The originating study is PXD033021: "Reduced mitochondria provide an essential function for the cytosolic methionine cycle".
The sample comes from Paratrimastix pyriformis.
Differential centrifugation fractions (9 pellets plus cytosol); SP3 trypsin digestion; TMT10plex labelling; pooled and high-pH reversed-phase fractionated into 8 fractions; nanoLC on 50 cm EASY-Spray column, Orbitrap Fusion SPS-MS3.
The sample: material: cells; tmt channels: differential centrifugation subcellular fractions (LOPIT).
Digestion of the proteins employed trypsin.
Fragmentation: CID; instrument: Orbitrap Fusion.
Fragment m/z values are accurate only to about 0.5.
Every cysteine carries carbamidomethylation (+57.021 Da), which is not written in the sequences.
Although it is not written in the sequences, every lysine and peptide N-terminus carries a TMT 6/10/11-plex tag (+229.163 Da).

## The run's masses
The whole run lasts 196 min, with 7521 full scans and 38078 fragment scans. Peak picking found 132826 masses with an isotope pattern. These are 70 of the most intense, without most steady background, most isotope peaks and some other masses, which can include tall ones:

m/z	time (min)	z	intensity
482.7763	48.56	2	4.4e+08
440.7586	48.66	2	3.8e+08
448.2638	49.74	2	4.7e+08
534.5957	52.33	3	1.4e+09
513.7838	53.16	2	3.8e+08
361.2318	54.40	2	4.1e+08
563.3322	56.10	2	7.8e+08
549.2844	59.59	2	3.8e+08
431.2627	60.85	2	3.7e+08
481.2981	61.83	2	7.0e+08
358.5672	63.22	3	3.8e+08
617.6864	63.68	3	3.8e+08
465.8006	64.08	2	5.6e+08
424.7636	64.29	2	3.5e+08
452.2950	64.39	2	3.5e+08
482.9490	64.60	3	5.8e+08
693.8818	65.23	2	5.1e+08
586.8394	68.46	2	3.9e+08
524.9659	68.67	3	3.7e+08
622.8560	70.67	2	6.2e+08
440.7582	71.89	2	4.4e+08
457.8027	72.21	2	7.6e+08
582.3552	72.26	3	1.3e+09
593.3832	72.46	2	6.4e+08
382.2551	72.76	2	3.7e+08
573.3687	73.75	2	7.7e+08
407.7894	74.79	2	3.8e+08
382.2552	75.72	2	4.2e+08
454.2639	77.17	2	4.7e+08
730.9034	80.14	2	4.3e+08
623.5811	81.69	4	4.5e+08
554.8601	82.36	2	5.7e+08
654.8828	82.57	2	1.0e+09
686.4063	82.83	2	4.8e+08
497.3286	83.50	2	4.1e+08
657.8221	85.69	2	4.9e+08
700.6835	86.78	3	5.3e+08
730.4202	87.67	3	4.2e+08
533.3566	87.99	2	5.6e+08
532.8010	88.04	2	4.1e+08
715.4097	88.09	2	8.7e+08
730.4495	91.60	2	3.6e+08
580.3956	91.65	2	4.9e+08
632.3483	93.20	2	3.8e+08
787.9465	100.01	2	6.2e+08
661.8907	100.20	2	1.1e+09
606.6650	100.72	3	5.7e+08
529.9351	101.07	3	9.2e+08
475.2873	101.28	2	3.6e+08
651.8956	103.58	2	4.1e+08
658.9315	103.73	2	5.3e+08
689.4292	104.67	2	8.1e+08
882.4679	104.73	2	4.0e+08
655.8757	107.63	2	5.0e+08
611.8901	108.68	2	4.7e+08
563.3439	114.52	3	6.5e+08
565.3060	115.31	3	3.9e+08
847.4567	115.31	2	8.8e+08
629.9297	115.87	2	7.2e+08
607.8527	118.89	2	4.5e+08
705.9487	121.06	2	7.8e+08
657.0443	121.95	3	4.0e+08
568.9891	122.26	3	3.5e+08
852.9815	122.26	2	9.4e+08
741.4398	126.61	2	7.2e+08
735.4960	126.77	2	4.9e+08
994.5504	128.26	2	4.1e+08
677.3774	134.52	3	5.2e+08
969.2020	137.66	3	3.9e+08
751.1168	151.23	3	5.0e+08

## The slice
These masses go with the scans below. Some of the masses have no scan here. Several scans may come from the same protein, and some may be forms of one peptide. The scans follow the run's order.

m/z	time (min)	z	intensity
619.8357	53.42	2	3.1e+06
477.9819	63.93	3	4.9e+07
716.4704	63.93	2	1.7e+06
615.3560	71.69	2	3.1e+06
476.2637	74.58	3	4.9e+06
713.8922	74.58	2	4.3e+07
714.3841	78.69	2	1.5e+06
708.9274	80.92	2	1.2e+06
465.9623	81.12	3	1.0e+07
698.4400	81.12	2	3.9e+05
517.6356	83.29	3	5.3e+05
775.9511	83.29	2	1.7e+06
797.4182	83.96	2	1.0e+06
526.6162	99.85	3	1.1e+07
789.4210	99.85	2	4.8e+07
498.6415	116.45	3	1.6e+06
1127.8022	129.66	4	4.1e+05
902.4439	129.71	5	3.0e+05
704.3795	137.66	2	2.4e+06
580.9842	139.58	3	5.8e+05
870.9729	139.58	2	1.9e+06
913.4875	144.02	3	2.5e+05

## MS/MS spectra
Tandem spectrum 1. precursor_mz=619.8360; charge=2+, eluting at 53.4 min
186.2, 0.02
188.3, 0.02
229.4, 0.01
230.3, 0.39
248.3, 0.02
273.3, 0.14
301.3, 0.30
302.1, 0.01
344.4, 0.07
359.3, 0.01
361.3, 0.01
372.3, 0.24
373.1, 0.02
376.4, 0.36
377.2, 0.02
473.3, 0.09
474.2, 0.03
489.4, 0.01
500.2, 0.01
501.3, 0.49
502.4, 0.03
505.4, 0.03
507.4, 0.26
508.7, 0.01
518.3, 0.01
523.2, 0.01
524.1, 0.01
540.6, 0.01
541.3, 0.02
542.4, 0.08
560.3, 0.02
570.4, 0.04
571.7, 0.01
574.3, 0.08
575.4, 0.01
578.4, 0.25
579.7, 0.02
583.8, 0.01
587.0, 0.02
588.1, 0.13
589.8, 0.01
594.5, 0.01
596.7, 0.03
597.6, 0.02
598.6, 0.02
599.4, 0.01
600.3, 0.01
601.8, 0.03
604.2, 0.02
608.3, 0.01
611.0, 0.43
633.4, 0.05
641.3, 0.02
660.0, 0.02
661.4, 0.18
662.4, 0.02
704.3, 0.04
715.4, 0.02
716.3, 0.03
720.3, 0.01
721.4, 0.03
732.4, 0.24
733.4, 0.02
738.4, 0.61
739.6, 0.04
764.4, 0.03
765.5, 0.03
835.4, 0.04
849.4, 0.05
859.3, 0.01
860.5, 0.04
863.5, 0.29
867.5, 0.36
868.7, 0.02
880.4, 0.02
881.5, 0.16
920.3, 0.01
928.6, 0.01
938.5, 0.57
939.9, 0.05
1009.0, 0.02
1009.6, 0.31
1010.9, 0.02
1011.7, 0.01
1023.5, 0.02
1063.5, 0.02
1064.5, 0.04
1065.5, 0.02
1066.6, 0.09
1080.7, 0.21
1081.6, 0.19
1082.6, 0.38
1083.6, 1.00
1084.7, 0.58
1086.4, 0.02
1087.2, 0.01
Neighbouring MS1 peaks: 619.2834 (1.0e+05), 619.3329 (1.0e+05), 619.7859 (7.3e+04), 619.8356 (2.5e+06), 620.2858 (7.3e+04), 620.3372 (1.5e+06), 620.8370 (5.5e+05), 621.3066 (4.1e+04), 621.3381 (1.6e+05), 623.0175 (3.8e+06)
Top hit: AAECAMK, 0.99
From: ERBB-3 BINDING PROTEIN 1 (PAPYR_8289, A0ABQ8UAZ9)
Labelled peaks:
ion	m/z
a1	273.3
b1	301.3
a2	344.4
b2	372.3
b2 iso1	373.1
y1	376.4
y1 iso1	377.2
a3	473.3
b3	501.3
b3 iso1	502.4
y2	507.4
y3	578.4
parent-H2O++	611.0
a4	633.4
b4	661.4
b4 iso1	662.4
b5-NH3	715.4
y4-NH3	721.4
b5	732.4
b5 iso1	733.4
y4	738.4
a6	835.4
y5-H2O	849.4
b6	863.5
y5	867.5
y6	938.5

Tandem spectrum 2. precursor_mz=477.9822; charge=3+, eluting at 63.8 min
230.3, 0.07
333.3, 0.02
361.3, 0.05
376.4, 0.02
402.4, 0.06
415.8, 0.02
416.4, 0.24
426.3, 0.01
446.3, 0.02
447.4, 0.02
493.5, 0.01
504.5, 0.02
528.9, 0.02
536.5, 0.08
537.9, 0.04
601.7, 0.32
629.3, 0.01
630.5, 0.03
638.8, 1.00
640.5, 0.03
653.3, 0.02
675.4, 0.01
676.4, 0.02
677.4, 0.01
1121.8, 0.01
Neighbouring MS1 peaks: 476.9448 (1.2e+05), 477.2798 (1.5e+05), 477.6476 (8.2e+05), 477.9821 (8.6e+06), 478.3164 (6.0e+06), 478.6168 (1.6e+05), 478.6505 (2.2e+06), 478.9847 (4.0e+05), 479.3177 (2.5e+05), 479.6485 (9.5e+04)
Top hit: MLKPGAK, 0.99
From: ERBB-3 BINDING PROTEIN 1 (PAPYR_8289, A0ABQ8UAZ9)
Labelled peaks:
ion	m/z
b1	361.3
y1	376.4
b3++	416.4
a2	446.3
y2	447.4
y6++	536.5
y4	601.7

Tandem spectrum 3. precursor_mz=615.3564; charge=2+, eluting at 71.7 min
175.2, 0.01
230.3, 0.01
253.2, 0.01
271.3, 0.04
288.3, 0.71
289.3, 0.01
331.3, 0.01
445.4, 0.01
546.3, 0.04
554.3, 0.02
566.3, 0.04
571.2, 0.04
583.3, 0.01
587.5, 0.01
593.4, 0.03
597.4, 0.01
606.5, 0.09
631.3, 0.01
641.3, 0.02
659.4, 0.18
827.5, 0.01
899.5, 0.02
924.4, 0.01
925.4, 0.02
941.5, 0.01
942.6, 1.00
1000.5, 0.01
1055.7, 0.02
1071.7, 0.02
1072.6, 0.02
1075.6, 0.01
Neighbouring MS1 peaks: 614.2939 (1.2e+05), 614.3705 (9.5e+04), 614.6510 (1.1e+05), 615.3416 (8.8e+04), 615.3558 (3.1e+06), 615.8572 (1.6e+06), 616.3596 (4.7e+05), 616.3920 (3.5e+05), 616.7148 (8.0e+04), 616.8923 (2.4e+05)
Top hit: TNTIPADLR, 0.99
From: Proteinase inhibitor I42 chagasin domain-containing protein (PAPYR_5231, A0ABQ8UJG0)
Labelled peaks:
ion	m/z
y2-NH3	271.3
y2	288.3
b3	546.3
y5	571.2
parent-H2O++	606.5
b4	659.4
b6	827.5
y8	899.5
b7	942.6

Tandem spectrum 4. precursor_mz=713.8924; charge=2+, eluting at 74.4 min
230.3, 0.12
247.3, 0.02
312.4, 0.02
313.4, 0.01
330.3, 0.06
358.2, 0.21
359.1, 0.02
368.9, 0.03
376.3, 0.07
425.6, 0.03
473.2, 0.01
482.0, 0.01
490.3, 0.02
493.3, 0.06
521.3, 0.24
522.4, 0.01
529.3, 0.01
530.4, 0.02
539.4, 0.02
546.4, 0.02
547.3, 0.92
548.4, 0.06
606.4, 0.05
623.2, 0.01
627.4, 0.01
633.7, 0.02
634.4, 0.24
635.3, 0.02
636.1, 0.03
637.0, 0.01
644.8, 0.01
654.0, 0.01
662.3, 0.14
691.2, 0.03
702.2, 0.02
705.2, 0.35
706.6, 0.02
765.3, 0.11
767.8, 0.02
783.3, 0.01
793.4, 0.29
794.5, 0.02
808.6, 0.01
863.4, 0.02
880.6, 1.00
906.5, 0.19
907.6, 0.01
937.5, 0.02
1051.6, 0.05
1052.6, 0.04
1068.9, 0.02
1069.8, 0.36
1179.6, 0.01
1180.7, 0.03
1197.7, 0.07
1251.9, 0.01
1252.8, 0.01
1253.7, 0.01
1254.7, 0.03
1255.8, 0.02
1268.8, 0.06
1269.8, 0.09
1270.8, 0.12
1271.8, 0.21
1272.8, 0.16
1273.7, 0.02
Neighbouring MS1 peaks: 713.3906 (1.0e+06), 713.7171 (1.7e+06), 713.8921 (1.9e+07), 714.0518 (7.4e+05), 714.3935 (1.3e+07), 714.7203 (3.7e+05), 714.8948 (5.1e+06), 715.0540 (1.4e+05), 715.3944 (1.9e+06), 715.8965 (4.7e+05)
Top hit: QYIMDGNK, 0.99
From: ERBB-3 BINDING PROTEIN 1 (PAPYR_8289, A0ABQ8UAZ9)
Labelled peaks:
ion	m/z
a1	330.3
b1	358.2
b1 iso1	359.1
y1	376.3
y2	490.3
a2	493.3
b2	521.3
b2 iso1	522.4
y3-NH3	530.4
y3	547.3
y3 iso1	548.4
a3	606.4
b3	634.4
b3 iso1	635.3
y4	662.3
parent-H2O++	705.2
b4	765.3
y5	793.4
y5 iso1	794.5
b5	880.6
y6	906.5
y6 iso1	907.6
b6	937.5
y7	1069.8

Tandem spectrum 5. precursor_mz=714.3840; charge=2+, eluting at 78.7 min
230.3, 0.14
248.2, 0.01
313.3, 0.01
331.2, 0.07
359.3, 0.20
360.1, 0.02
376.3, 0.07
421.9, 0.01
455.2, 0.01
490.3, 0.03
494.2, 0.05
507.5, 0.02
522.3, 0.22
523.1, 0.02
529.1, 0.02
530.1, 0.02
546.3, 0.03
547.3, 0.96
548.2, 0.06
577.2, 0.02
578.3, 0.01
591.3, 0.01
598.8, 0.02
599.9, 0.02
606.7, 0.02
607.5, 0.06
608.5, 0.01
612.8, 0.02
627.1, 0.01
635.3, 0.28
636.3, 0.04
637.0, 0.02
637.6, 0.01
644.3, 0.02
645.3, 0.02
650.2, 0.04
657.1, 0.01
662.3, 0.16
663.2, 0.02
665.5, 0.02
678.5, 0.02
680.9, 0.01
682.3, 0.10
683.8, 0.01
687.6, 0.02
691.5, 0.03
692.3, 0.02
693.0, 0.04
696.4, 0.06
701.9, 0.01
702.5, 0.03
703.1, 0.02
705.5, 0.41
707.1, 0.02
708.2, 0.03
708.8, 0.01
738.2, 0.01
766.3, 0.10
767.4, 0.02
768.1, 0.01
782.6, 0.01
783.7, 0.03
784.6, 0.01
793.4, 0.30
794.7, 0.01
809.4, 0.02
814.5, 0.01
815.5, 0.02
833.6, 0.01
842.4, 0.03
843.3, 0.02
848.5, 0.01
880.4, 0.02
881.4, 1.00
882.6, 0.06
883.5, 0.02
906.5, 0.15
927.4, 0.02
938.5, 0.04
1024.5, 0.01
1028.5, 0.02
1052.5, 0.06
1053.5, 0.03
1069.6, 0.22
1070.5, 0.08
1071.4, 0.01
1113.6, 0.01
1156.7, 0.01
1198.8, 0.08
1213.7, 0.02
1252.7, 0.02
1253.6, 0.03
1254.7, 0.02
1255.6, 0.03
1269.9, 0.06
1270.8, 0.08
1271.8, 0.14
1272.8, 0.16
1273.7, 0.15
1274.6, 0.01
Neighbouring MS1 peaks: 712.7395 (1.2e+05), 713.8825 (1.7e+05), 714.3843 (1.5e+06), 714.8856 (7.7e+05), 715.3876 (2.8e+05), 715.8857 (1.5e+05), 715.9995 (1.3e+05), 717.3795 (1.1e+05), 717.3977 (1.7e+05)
Relative to scan 4, the neutral mass is about 0.98 Da heavier. Shared peaks include scan 4's y1, y2, y3, y4, y5, y6 and y7.
Top hit: Q(+0.98)YIMDGNK, 0.99
From: ERBB-3 BINDING PROTEIN 1 (PAPYR_8289, A0ABQ8UAZ9)
Labelled peaks:
ion	m/z
a1	331.2
b1	359.3
y1	376.3
y2	490.3
a2	494.2
b2	522.3
b2 iso1	523.1
y3	547.3
y3 iso1	548.2
a3	607.5
b3	635.3
b3 iso1	636.3
y4-NH3	645.3
y4	662.3
y4 iso1	663.2
parent-H2O++	705.5
b4	766.3
b4 iso1	767.4
y5	793.4
b5	881.4
y6	906.5
b6	938.5
y7	1069.6
y7 iso1	1070.5

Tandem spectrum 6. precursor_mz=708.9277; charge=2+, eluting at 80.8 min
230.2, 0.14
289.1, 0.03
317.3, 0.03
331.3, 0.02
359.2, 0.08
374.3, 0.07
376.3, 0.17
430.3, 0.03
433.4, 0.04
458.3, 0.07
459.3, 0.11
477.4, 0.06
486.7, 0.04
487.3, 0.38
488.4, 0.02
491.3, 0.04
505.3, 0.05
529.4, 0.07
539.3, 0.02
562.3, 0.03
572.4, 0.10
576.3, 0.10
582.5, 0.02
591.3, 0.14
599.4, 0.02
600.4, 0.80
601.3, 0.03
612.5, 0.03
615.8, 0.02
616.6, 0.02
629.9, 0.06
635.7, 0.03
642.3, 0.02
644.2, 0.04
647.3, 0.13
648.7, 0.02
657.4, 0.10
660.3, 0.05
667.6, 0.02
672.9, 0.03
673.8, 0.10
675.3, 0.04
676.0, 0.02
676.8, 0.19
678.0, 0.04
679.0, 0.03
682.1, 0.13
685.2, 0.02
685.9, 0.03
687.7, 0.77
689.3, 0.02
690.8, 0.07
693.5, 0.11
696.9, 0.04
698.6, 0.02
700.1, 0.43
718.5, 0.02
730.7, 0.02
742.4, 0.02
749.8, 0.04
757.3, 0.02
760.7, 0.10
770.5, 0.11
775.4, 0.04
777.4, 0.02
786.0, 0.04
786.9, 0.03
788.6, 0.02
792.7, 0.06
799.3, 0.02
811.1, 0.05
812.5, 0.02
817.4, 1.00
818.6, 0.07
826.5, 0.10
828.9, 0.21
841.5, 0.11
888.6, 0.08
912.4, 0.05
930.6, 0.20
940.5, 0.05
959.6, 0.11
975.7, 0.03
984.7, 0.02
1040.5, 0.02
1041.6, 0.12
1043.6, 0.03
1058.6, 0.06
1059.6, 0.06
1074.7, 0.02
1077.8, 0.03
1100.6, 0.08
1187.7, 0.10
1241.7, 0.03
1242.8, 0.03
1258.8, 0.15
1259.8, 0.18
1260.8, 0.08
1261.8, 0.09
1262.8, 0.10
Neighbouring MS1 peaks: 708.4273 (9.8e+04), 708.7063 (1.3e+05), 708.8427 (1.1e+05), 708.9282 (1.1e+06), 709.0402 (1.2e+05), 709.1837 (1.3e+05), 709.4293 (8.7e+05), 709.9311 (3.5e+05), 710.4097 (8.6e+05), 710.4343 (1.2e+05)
Top hit: EVAQLAAEK, 0.99
From: Splicing factor (PAPYR_1331, A0ABQ8UVK5)
Labelled peaks:
ion	m/z
a1	331.3
b1	359.2
y1	376.3
a2	430.3
b2	458.3
y2-H2O	487.3
y2	505.3
b3	529.4
y3	576.3
y4	647.3
b4	657.4
parent-H2O++	700.1
y5	760.7
b5	770.5
b6	841.5
y6	888.6
y7	959.6
b8	1041.6
y8	1058.6

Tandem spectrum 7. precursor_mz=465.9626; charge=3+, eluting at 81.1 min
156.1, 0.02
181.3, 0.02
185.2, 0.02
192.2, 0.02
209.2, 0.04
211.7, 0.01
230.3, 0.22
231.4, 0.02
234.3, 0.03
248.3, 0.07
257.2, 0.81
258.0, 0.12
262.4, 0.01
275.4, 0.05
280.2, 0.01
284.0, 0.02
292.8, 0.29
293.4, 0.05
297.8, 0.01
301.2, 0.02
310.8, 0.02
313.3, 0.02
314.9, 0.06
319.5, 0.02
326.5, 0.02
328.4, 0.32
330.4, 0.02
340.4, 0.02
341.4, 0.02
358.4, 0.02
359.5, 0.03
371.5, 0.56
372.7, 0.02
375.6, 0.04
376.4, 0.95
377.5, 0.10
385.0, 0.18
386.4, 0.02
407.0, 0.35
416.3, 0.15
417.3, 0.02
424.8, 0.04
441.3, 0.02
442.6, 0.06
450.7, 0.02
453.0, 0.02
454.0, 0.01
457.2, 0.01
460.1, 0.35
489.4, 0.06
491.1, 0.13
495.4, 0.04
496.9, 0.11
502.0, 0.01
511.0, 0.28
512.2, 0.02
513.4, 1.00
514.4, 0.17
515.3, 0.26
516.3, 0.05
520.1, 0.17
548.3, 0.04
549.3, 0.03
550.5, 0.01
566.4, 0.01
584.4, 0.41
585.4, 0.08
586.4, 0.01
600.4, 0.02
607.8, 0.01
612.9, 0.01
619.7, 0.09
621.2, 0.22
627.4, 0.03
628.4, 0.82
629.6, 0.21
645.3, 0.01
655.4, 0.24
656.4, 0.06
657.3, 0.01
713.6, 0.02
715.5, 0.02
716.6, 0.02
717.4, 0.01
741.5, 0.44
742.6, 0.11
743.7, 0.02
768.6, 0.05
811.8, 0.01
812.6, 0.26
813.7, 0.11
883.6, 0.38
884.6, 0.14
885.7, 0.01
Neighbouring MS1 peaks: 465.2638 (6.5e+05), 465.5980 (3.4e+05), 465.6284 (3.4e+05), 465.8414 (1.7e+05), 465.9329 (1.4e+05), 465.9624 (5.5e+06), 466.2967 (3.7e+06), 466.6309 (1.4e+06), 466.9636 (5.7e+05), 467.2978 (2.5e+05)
Top hit: ADVILAAHK, 0.99
From: ERBB-3 BINDING PROTEIN 1 (PAPYR_8289, A0ABQ8UAZ9)
Labelled peaks:
ion	m/z
y2++ or y5+++	257.2
y3++	292.8
b1	301.2
y4++	328.4
y1-H2O	358.4
b5++	371.5
y1	376.4
y1 iso1	377.5
y5++	385.0
b6++	407.0
b2	416.3
b2 iso1	417.3
y6++	441.3
parent-H2O+++	460.1
y7++	491.1
y2-H2O	495.4
b8++	511.0
y2	513.4
y2 iso1	514.4
b3	515.3
b3 iso1	516.3
y8++	548.3
y3	584.4
y3 iso1	585.4
b4	628.4
b4 iso1	629.6
y4	655.4
y4 iso1	656.4
b5	741.5
b5 iso1	742.6
y5	768.6
b6	812.6
b6 iso1	813.7
b7	883.6
b7 iso1	884.6

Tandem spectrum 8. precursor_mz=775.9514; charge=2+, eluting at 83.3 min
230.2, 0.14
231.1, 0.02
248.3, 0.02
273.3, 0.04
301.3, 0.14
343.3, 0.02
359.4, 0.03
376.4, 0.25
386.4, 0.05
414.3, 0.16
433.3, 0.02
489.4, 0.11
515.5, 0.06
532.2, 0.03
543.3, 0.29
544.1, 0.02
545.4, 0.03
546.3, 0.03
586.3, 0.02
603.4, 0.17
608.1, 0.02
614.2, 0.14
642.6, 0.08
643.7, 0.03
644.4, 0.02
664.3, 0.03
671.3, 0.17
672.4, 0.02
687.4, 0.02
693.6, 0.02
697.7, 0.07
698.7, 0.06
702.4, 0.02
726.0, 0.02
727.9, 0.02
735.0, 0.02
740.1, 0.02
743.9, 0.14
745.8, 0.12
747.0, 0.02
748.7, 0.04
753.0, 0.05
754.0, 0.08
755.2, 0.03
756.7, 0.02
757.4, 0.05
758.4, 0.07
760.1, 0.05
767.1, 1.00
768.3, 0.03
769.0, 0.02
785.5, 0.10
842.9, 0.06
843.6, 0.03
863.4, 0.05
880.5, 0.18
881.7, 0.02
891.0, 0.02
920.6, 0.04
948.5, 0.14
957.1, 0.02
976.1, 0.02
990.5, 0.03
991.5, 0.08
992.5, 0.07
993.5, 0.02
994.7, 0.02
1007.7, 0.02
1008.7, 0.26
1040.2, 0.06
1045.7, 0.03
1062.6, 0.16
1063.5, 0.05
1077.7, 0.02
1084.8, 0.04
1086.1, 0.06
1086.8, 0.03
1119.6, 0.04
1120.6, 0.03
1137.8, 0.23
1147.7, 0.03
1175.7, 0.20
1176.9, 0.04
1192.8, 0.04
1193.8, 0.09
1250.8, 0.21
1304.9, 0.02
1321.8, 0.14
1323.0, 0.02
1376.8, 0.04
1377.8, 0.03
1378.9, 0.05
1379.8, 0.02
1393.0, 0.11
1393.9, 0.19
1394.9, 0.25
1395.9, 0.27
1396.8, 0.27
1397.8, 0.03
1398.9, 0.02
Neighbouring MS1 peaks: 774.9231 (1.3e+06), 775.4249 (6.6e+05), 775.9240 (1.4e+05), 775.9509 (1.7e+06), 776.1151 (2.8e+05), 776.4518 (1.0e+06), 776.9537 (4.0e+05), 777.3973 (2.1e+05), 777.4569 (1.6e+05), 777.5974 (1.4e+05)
Top hit: ALEQNYNLK, 0.99
From: ERBB-3 BINDING PROTEIN 1 (PAPYR_8289, A0ABQ8UAZ9)
Labelled peaks:
ion	m/z
a1	273.3
b1	301.3
y1	376.4
a2	386.4
b2	414.3
y2	489.4
b3	543.3
b3 iso1	544.1
y3	603.4
b4	671.3
b4 iso1	672.4
parent-H2O++	767.1
b5	785.5
y5	880.5
y5 iso1	881.7
a6	920.6
b6	948.5
y6-NH3	991.5
y6-NH3 iso1	992.5
y6	1008.7
b7	1062.6
b7 iso1	1063.5
y7-H2O	1119.6
y7	1137.8
a8	1147.7
b8	1175.7
y8	1250.8

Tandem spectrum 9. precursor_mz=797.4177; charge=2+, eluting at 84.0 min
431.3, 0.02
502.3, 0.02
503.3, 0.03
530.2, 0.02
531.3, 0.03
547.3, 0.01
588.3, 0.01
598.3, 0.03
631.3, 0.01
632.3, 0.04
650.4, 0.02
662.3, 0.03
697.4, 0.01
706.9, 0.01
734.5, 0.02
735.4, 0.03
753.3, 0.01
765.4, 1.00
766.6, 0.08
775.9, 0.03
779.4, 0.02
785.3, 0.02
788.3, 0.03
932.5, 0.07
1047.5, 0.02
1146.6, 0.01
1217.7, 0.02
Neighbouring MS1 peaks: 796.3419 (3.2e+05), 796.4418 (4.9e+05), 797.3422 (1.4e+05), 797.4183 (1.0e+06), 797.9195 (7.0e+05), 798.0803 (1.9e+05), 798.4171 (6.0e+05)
Top hit: M(+15.99)AVDACVVGASIR, 0.90
From: ERBB-3 BINDING PROTEIN 1 (PAPYR_8289, A0ABQ8UAZ9)
Labelled peaks:
ion	m/z
y5	503.3
b3	547.3
b4	662.3
parent-H2O++	788.3
y9	932.5

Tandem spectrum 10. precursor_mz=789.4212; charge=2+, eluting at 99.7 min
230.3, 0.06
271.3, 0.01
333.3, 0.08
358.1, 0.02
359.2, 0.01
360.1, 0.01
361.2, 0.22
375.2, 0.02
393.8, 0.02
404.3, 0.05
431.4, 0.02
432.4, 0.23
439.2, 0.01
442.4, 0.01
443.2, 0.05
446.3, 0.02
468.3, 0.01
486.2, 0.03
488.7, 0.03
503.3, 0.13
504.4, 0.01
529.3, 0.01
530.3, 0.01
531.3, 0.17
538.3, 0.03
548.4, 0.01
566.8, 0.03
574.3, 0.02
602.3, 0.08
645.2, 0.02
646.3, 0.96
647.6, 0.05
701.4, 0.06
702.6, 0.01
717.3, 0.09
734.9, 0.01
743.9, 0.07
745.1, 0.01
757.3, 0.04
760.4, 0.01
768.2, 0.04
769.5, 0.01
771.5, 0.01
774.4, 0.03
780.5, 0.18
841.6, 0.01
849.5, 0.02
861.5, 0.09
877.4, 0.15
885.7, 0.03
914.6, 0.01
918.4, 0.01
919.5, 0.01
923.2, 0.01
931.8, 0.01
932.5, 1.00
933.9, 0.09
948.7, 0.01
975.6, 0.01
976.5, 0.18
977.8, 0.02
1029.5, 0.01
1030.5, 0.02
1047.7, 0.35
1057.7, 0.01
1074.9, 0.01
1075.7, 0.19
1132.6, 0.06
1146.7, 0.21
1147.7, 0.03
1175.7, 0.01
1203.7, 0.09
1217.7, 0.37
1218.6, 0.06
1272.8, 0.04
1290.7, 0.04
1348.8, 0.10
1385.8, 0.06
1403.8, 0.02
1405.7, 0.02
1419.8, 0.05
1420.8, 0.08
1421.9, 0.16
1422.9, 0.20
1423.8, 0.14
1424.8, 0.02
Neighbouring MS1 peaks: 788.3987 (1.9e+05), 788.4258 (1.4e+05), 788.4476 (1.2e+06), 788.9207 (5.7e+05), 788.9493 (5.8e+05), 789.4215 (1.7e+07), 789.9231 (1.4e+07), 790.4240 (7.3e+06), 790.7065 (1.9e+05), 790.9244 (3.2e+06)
Against scan 9, the neutral mass is about 15.99 Da lighter. Recurring here: scan 9's y9. Moved by the same mass: scan 9's b3 to 531.3, b4 to 646.3.
Top hit: MAVDACVVGASIR, 0.99
From: ERBB-3 BINDING PROTEIN 1 (PAPYR_8289, A0ABQ8UAZ9)
Labelled peaks:
ion	m/z
a1	333.3
b1	361.2
a2	404.3
b2	432.4
y5-NH3	486.2
y5 or a3	503.3
b3	531.3
y6	602.3
b4	646.3
y7	701.4
y7 iso1	702.6
b5	717.3
parent-H2O++	780.5
y8	861.5
b6	877.4
y9	932.5
b7	976.5
y10	1047.7
b8	1075.7
b9	1132.6
y11	1146.7
y11 iso1	1147.7
b10	1203.7
y12	1217.7
y12 iso1	1218.6
b11-H2O	1272.8
b11	1290.7
b12-H2O	1385.8
b12	1403.8

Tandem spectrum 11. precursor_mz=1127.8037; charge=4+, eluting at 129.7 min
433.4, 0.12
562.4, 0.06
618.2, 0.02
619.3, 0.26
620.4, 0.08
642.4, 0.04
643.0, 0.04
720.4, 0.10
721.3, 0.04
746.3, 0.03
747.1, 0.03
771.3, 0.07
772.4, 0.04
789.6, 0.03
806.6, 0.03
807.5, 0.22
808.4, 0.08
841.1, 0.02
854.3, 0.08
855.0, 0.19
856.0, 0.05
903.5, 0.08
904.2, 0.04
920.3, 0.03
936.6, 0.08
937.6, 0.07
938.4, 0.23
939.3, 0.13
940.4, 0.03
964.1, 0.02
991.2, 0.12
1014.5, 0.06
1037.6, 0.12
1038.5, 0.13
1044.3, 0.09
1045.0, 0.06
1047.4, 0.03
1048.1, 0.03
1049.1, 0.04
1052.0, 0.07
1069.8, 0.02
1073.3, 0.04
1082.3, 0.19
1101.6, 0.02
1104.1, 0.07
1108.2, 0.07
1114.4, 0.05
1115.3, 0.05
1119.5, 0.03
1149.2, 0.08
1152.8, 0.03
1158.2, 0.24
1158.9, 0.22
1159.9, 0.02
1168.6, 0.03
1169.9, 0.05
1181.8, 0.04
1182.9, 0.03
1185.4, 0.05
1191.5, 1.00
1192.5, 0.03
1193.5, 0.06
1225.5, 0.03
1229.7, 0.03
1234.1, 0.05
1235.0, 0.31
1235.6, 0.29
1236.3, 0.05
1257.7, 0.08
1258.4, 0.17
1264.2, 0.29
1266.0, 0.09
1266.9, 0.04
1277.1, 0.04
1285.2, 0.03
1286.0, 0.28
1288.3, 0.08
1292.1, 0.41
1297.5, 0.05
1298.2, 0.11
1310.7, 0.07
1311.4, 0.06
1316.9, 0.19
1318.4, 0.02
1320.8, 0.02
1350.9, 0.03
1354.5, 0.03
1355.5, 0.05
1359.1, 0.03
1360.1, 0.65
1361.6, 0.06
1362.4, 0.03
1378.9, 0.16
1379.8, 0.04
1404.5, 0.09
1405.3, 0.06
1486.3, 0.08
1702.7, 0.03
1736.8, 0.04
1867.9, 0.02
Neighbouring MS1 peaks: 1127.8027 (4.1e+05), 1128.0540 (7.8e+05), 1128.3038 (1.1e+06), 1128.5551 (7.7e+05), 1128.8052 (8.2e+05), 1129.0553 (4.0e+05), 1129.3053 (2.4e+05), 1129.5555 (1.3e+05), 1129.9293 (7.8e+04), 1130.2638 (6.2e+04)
Top hit: VIMNRPTIEAHSEPCEIEENEVYCLDIVMSTGEGK, 0.98
From: ERBB-3 BINDING PROTEIN 1 (PAPYR_8289, A0ABQ8UAZ9)
Labelled peaks:
ion	m/z
y2	433.4
y3	562.4
y4	619.3
y4 iso1	620.4
y5	720.4
y5 iso1	721.3
y6	807.5
y6 iso1	808.4
y7	938.4
y7 iso1	939.3
b23+++	991.2
y8	1037.6
b24+++	1044.3
b25+++	1082.3
b17++	1104.1
b27+++	1158.2
b18++	1168.6
b29+++	1235.0
y10 or b9-H2O	1266.0
y11	1378.9
y11 iso1	1379.8
b22++	1404.5

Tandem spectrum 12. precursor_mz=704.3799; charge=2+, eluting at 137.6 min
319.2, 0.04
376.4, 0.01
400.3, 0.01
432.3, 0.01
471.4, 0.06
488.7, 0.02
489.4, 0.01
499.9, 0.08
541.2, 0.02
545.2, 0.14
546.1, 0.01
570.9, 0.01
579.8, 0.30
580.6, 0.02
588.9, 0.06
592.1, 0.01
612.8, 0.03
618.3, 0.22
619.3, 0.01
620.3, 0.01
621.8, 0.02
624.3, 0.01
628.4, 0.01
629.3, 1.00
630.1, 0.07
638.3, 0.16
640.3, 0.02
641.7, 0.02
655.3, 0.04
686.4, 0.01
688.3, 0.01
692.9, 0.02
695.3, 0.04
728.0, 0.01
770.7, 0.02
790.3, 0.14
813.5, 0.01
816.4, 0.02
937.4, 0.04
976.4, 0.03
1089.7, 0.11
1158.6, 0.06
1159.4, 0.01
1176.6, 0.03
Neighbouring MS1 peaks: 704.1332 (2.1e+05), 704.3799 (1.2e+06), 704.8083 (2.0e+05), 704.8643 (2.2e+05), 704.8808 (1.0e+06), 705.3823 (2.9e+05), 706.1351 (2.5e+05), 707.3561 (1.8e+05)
Top hit: GIAFPTCISVN, 0.99
From: ERBB-3 BINDING PROTEIN 1 (PAPYR_8289, A0ABQ8UAZ9)
Labelled peaks:
ion	m/z
y3	319.2
b3	471.4
b4	618.3
b4 iso1	619.3
parent-H2O++	695.3
y7	790.3
y8	937.4
b7	976.4
b8	1089.7
b9-H2O	1158.6
b9-H2O iso1	1159.4
b9	1176.6

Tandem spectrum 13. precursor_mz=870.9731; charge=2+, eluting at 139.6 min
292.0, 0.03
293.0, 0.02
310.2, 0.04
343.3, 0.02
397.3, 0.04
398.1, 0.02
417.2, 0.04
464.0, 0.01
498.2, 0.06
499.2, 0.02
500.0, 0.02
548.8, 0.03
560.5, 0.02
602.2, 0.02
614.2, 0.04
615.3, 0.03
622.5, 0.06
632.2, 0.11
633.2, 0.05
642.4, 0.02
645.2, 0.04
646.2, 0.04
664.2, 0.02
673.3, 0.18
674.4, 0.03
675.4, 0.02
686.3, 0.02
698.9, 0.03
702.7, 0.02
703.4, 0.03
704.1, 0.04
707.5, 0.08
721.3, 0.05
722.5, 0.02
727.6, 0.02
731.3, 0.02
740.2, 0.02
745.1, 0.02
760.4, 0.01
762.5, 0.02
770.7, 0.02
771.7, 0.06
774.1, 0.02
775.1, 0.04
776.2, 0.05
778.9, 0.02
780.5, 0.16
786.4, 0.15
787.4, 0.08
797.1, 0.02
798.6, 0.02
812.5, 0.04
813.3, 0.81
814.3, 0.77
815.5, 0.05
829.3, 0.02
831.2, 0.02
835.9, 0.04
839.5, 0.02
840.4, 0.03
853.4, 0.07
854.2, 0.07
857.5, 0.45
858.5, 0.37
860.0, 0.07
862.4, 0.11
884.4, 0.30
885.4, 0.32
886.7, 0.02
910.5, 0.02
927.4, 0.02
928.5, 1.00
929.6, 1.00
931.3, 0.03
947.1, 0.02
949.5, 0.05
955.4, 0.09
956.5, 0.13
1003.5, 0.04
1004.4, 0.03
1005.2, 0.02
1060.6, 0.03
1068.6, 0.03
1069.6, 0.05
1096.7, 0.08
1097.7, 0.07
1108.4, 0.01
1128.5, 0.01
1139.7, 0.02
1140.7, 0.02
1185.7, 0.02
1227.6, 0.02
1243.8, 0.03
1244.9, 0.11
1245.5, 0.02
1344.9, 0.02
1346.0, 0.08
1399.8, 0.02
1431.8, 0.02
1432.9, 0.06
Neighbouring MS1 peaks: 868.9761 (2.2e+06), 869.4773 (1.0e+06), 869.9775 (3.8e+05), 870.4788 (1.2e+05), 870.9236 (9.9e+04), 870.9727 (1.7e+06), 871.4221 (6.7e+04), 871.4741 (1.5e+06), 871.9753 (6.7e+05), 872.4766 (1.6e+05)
Top hit: ITGTALAAPAFTSQY, 0.99
From: ERBB-3 BINDING PROTEIN 1 (PAPYR_8289, A0ABQ8UAZ9)
Labelled peaks:
ion	m/z
y2-H2O	292.0
y2	310.2
y4	498.2
y4 iso1	499.2
y5	645.2
b5	673.3
b5 iso1	674.4
b6	786.4
b6 iso1	787.4
y7	813.3
b7	857.5
y8	884.4
b8-H2O	910.5
b8	928.5
y9	955.4
b10	1096.7
b10 iso1	1097.7
b11	1243.8
b12	1344.9

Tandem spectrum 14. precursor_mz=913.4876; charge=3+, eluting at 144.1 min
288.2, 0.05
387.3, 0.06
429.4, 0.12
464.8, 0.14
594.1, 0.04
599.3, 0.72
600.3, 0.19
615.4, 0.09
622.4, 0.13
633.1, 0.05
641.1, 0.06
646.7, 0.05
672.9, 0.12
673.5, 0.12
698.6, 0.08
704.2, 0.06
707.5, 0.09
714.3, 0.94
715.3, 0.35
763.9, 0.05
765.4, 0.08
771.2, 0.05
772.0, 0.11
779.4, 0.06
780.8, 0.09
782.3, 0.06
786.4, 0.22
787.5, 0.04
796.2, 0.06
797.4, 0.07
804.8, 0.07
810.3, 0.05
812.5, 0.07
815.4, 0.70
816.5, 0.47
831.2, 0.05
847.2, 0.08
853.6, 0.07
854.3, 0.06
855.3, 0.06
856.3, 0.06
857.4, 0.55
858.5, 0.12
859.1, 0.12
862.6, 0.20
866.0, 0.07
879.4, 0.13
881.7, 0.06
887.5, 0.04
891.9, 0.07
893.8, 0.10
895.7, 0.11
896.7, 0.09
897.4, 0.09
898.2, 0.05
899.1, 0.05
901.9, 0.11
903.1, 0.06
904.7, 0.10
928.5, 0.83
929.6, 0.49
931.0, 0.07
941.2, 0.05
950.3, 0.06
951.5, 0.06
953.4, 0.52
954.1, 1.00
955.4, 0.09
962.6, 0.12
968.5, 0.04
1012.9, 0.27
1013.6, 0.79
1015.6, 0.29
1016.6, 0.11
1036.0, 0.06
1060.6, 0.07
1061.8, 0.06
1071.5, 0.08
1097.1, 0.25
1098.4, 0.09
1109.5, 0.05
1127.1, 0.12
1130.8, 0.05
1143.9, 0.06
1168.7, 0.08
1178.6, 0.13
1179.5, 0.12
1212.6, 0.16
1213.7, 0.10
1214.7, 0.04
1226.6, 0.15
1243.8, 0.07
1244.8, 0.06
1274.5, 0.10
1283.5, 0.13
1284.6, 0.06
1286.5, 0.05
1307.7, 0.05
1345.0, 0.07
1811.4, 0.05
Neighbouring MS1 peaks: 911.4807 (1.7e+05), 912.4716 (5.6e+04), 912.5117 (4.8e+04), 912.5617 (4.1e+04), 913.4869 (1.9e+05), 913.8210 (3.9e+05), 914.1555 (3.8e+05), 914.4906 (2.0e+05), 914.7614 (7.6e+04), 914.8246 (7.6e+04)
Against scan 13, this peptide measures about 997.51 Da heavier. The peaks in common include that scan's b6, b8 and b11. Shifted by that mass: that scan's y2 to 1307.7 (y11 here).
Top hit: ITGTALAAPAFTSQ(+0.98)YTVTDPDVLR, 0.98
From: ERBB-3 BINDING PROTEIN 1 (PAPYR_8289, A0ABQ8UAZ9)
Labelled peaks:
ion	m/z
y2	288.2
y3	387.3
b7++	429.4
b8++	464.8
y5	599.3
y5 iso1	600.3
b11++	622.4
b12++	672.9
b13-H2O++	707.5
y6	714.3
y6 iso1	715.3
b14-H2O++	772.0
b14++	780.8
b6	786.4
b6 iso1	787.5
y7-H2O	797.4
y7	815.4
y7 iso1	816.5
b15-H2O++	853.6
y15++ or b7	857.4
b15++	862.6
b8	928.5
b8 iso1	929.6
b17-H2O++	953.4
b17++	962.6
b18++	1012.9
y9	1015.6
y9 iso1	1016.6
y10	1178.6
b22++ or b11-NH3	1226.6
b11	1243.8
b11 iso1	1244.8
y11	1307.7

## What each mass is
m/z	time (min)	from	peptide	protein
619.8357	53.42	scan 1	AAECAMK	ERBB-3 BINDING PROTEIN 1 (A0ABQ8UAZ9)
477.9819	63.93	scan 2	MLKPGAK	ERBB-3 BINDING PROTEIN 1 (A0ABQ8UAZ9)
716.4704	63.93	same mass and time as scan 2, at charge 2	MLKPGAK	ERBB-3 BINDING PROTEIN 1 (A0ABQ8UAZ9)
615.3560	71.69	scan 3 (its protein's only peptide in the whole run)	TNTIPADLR	Proteinase inhibitor I42 chagasin domain-containing protein (A0ABQ8UJG0) (rests on one peptide)
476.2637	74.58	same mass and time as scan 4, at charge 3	QYIMDGNK	ERBB-3 BINDING PROTEIN 1 (A0ABQ8UAZ9)
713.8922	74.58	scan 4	QYIMDGNK	ERBB-3 BINDING PROTEIN 1 (A0ABQ8UAZ9)
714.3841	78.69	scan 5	Q(+0.98)YIMDGNK	ERBB-3 BINDING PROTEIN 1 (A0ABQ8UAZ9)
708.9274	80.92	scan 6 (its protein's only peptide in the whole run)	EVAQLAAEK	Splicing factor (A0ABQ8UVK5) (rests on one peptide)
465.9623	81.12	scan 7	ADVILAAHK	ERBB-3 BINDING PROTEIN 1 (A0ABQ8UAZ9)
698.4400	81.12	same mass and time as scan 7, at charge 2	ADVILAAHK	ERBB-3 BINDING PROTEIN 1 (A0ABQ8UAZ9)
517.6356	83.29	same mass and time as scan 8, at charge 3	ALEQNYNLK	ERBB-3 BINDING PROTEIN 1 (A0ABQ8UAZ9)
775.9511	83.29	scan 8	ALEQNYNLK	ERBB-3 BINDING PROTEIN 1 (A0ABQ8UAZ9)
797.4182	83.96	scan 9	M(+15.99)AVDACVVGASIR	ERBB-3 BINDING PROTEIN 1 (A0ABQ8UAZ9)
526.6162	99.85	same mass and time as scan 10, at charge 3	MAVDACVVGASIR	ERBB-3 BINDING PROTEIN 1 (A0ABQ8UAZ9)
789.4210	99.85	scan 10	MAVDACVVGASIR	ERBB-3 BINDING PROTEIN 1 (A0ABQ8UAZ9)
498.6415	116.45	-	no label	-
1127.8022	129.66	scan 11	VIMNRPTIEAHSEPCEIEENEVYCLDIVMSTGEGK	ERBB-3 BINDING PROTEIN 1 (A0ABQ8UAZ9)
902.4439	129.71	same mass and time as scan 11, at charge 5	VIMNRPTIEAHSEPCEIEENEVYCLDIVMSTGEGK	ERBB-3 BINDING PROTEIN 1 (A0ABQ8UAZ9)
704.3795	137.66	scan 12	GIAFPTCISVN	ERBB-3 BINDING PROTEIN 1 (A0ABQ8UAZ9)
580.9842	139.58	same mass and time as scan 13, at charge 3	ITGTALAAPAFTSQY	ERBB-3 BINDING PROTEIN 1 (A0ABQ8UAZ9)
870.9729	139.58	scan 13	ITGTALAAPAFTSQY	ERBB-3 BINDING PROTEIN 1 (A0ABQ8UAZ9)
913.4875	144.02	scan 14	ITGTALAAPAFTSQ(+0.98)YTVTDPDVLR	ERBB-3 BINDING PROTEIN 1 (A0ABQ8UAZ9)

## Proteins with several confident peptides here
- Scans 1, 2, 4, 5, 7, 8, 9, 10, 11, 12, 13 and 14: 10 peptides of ERBB-3 BINDING PROTEIN 1 (PAPYR_8289, A0ABQ8UAZ9). These scans cover residues 110-122, 157-167, 219-241, 271-313, 327-335 and 409-432 of its 466 residues.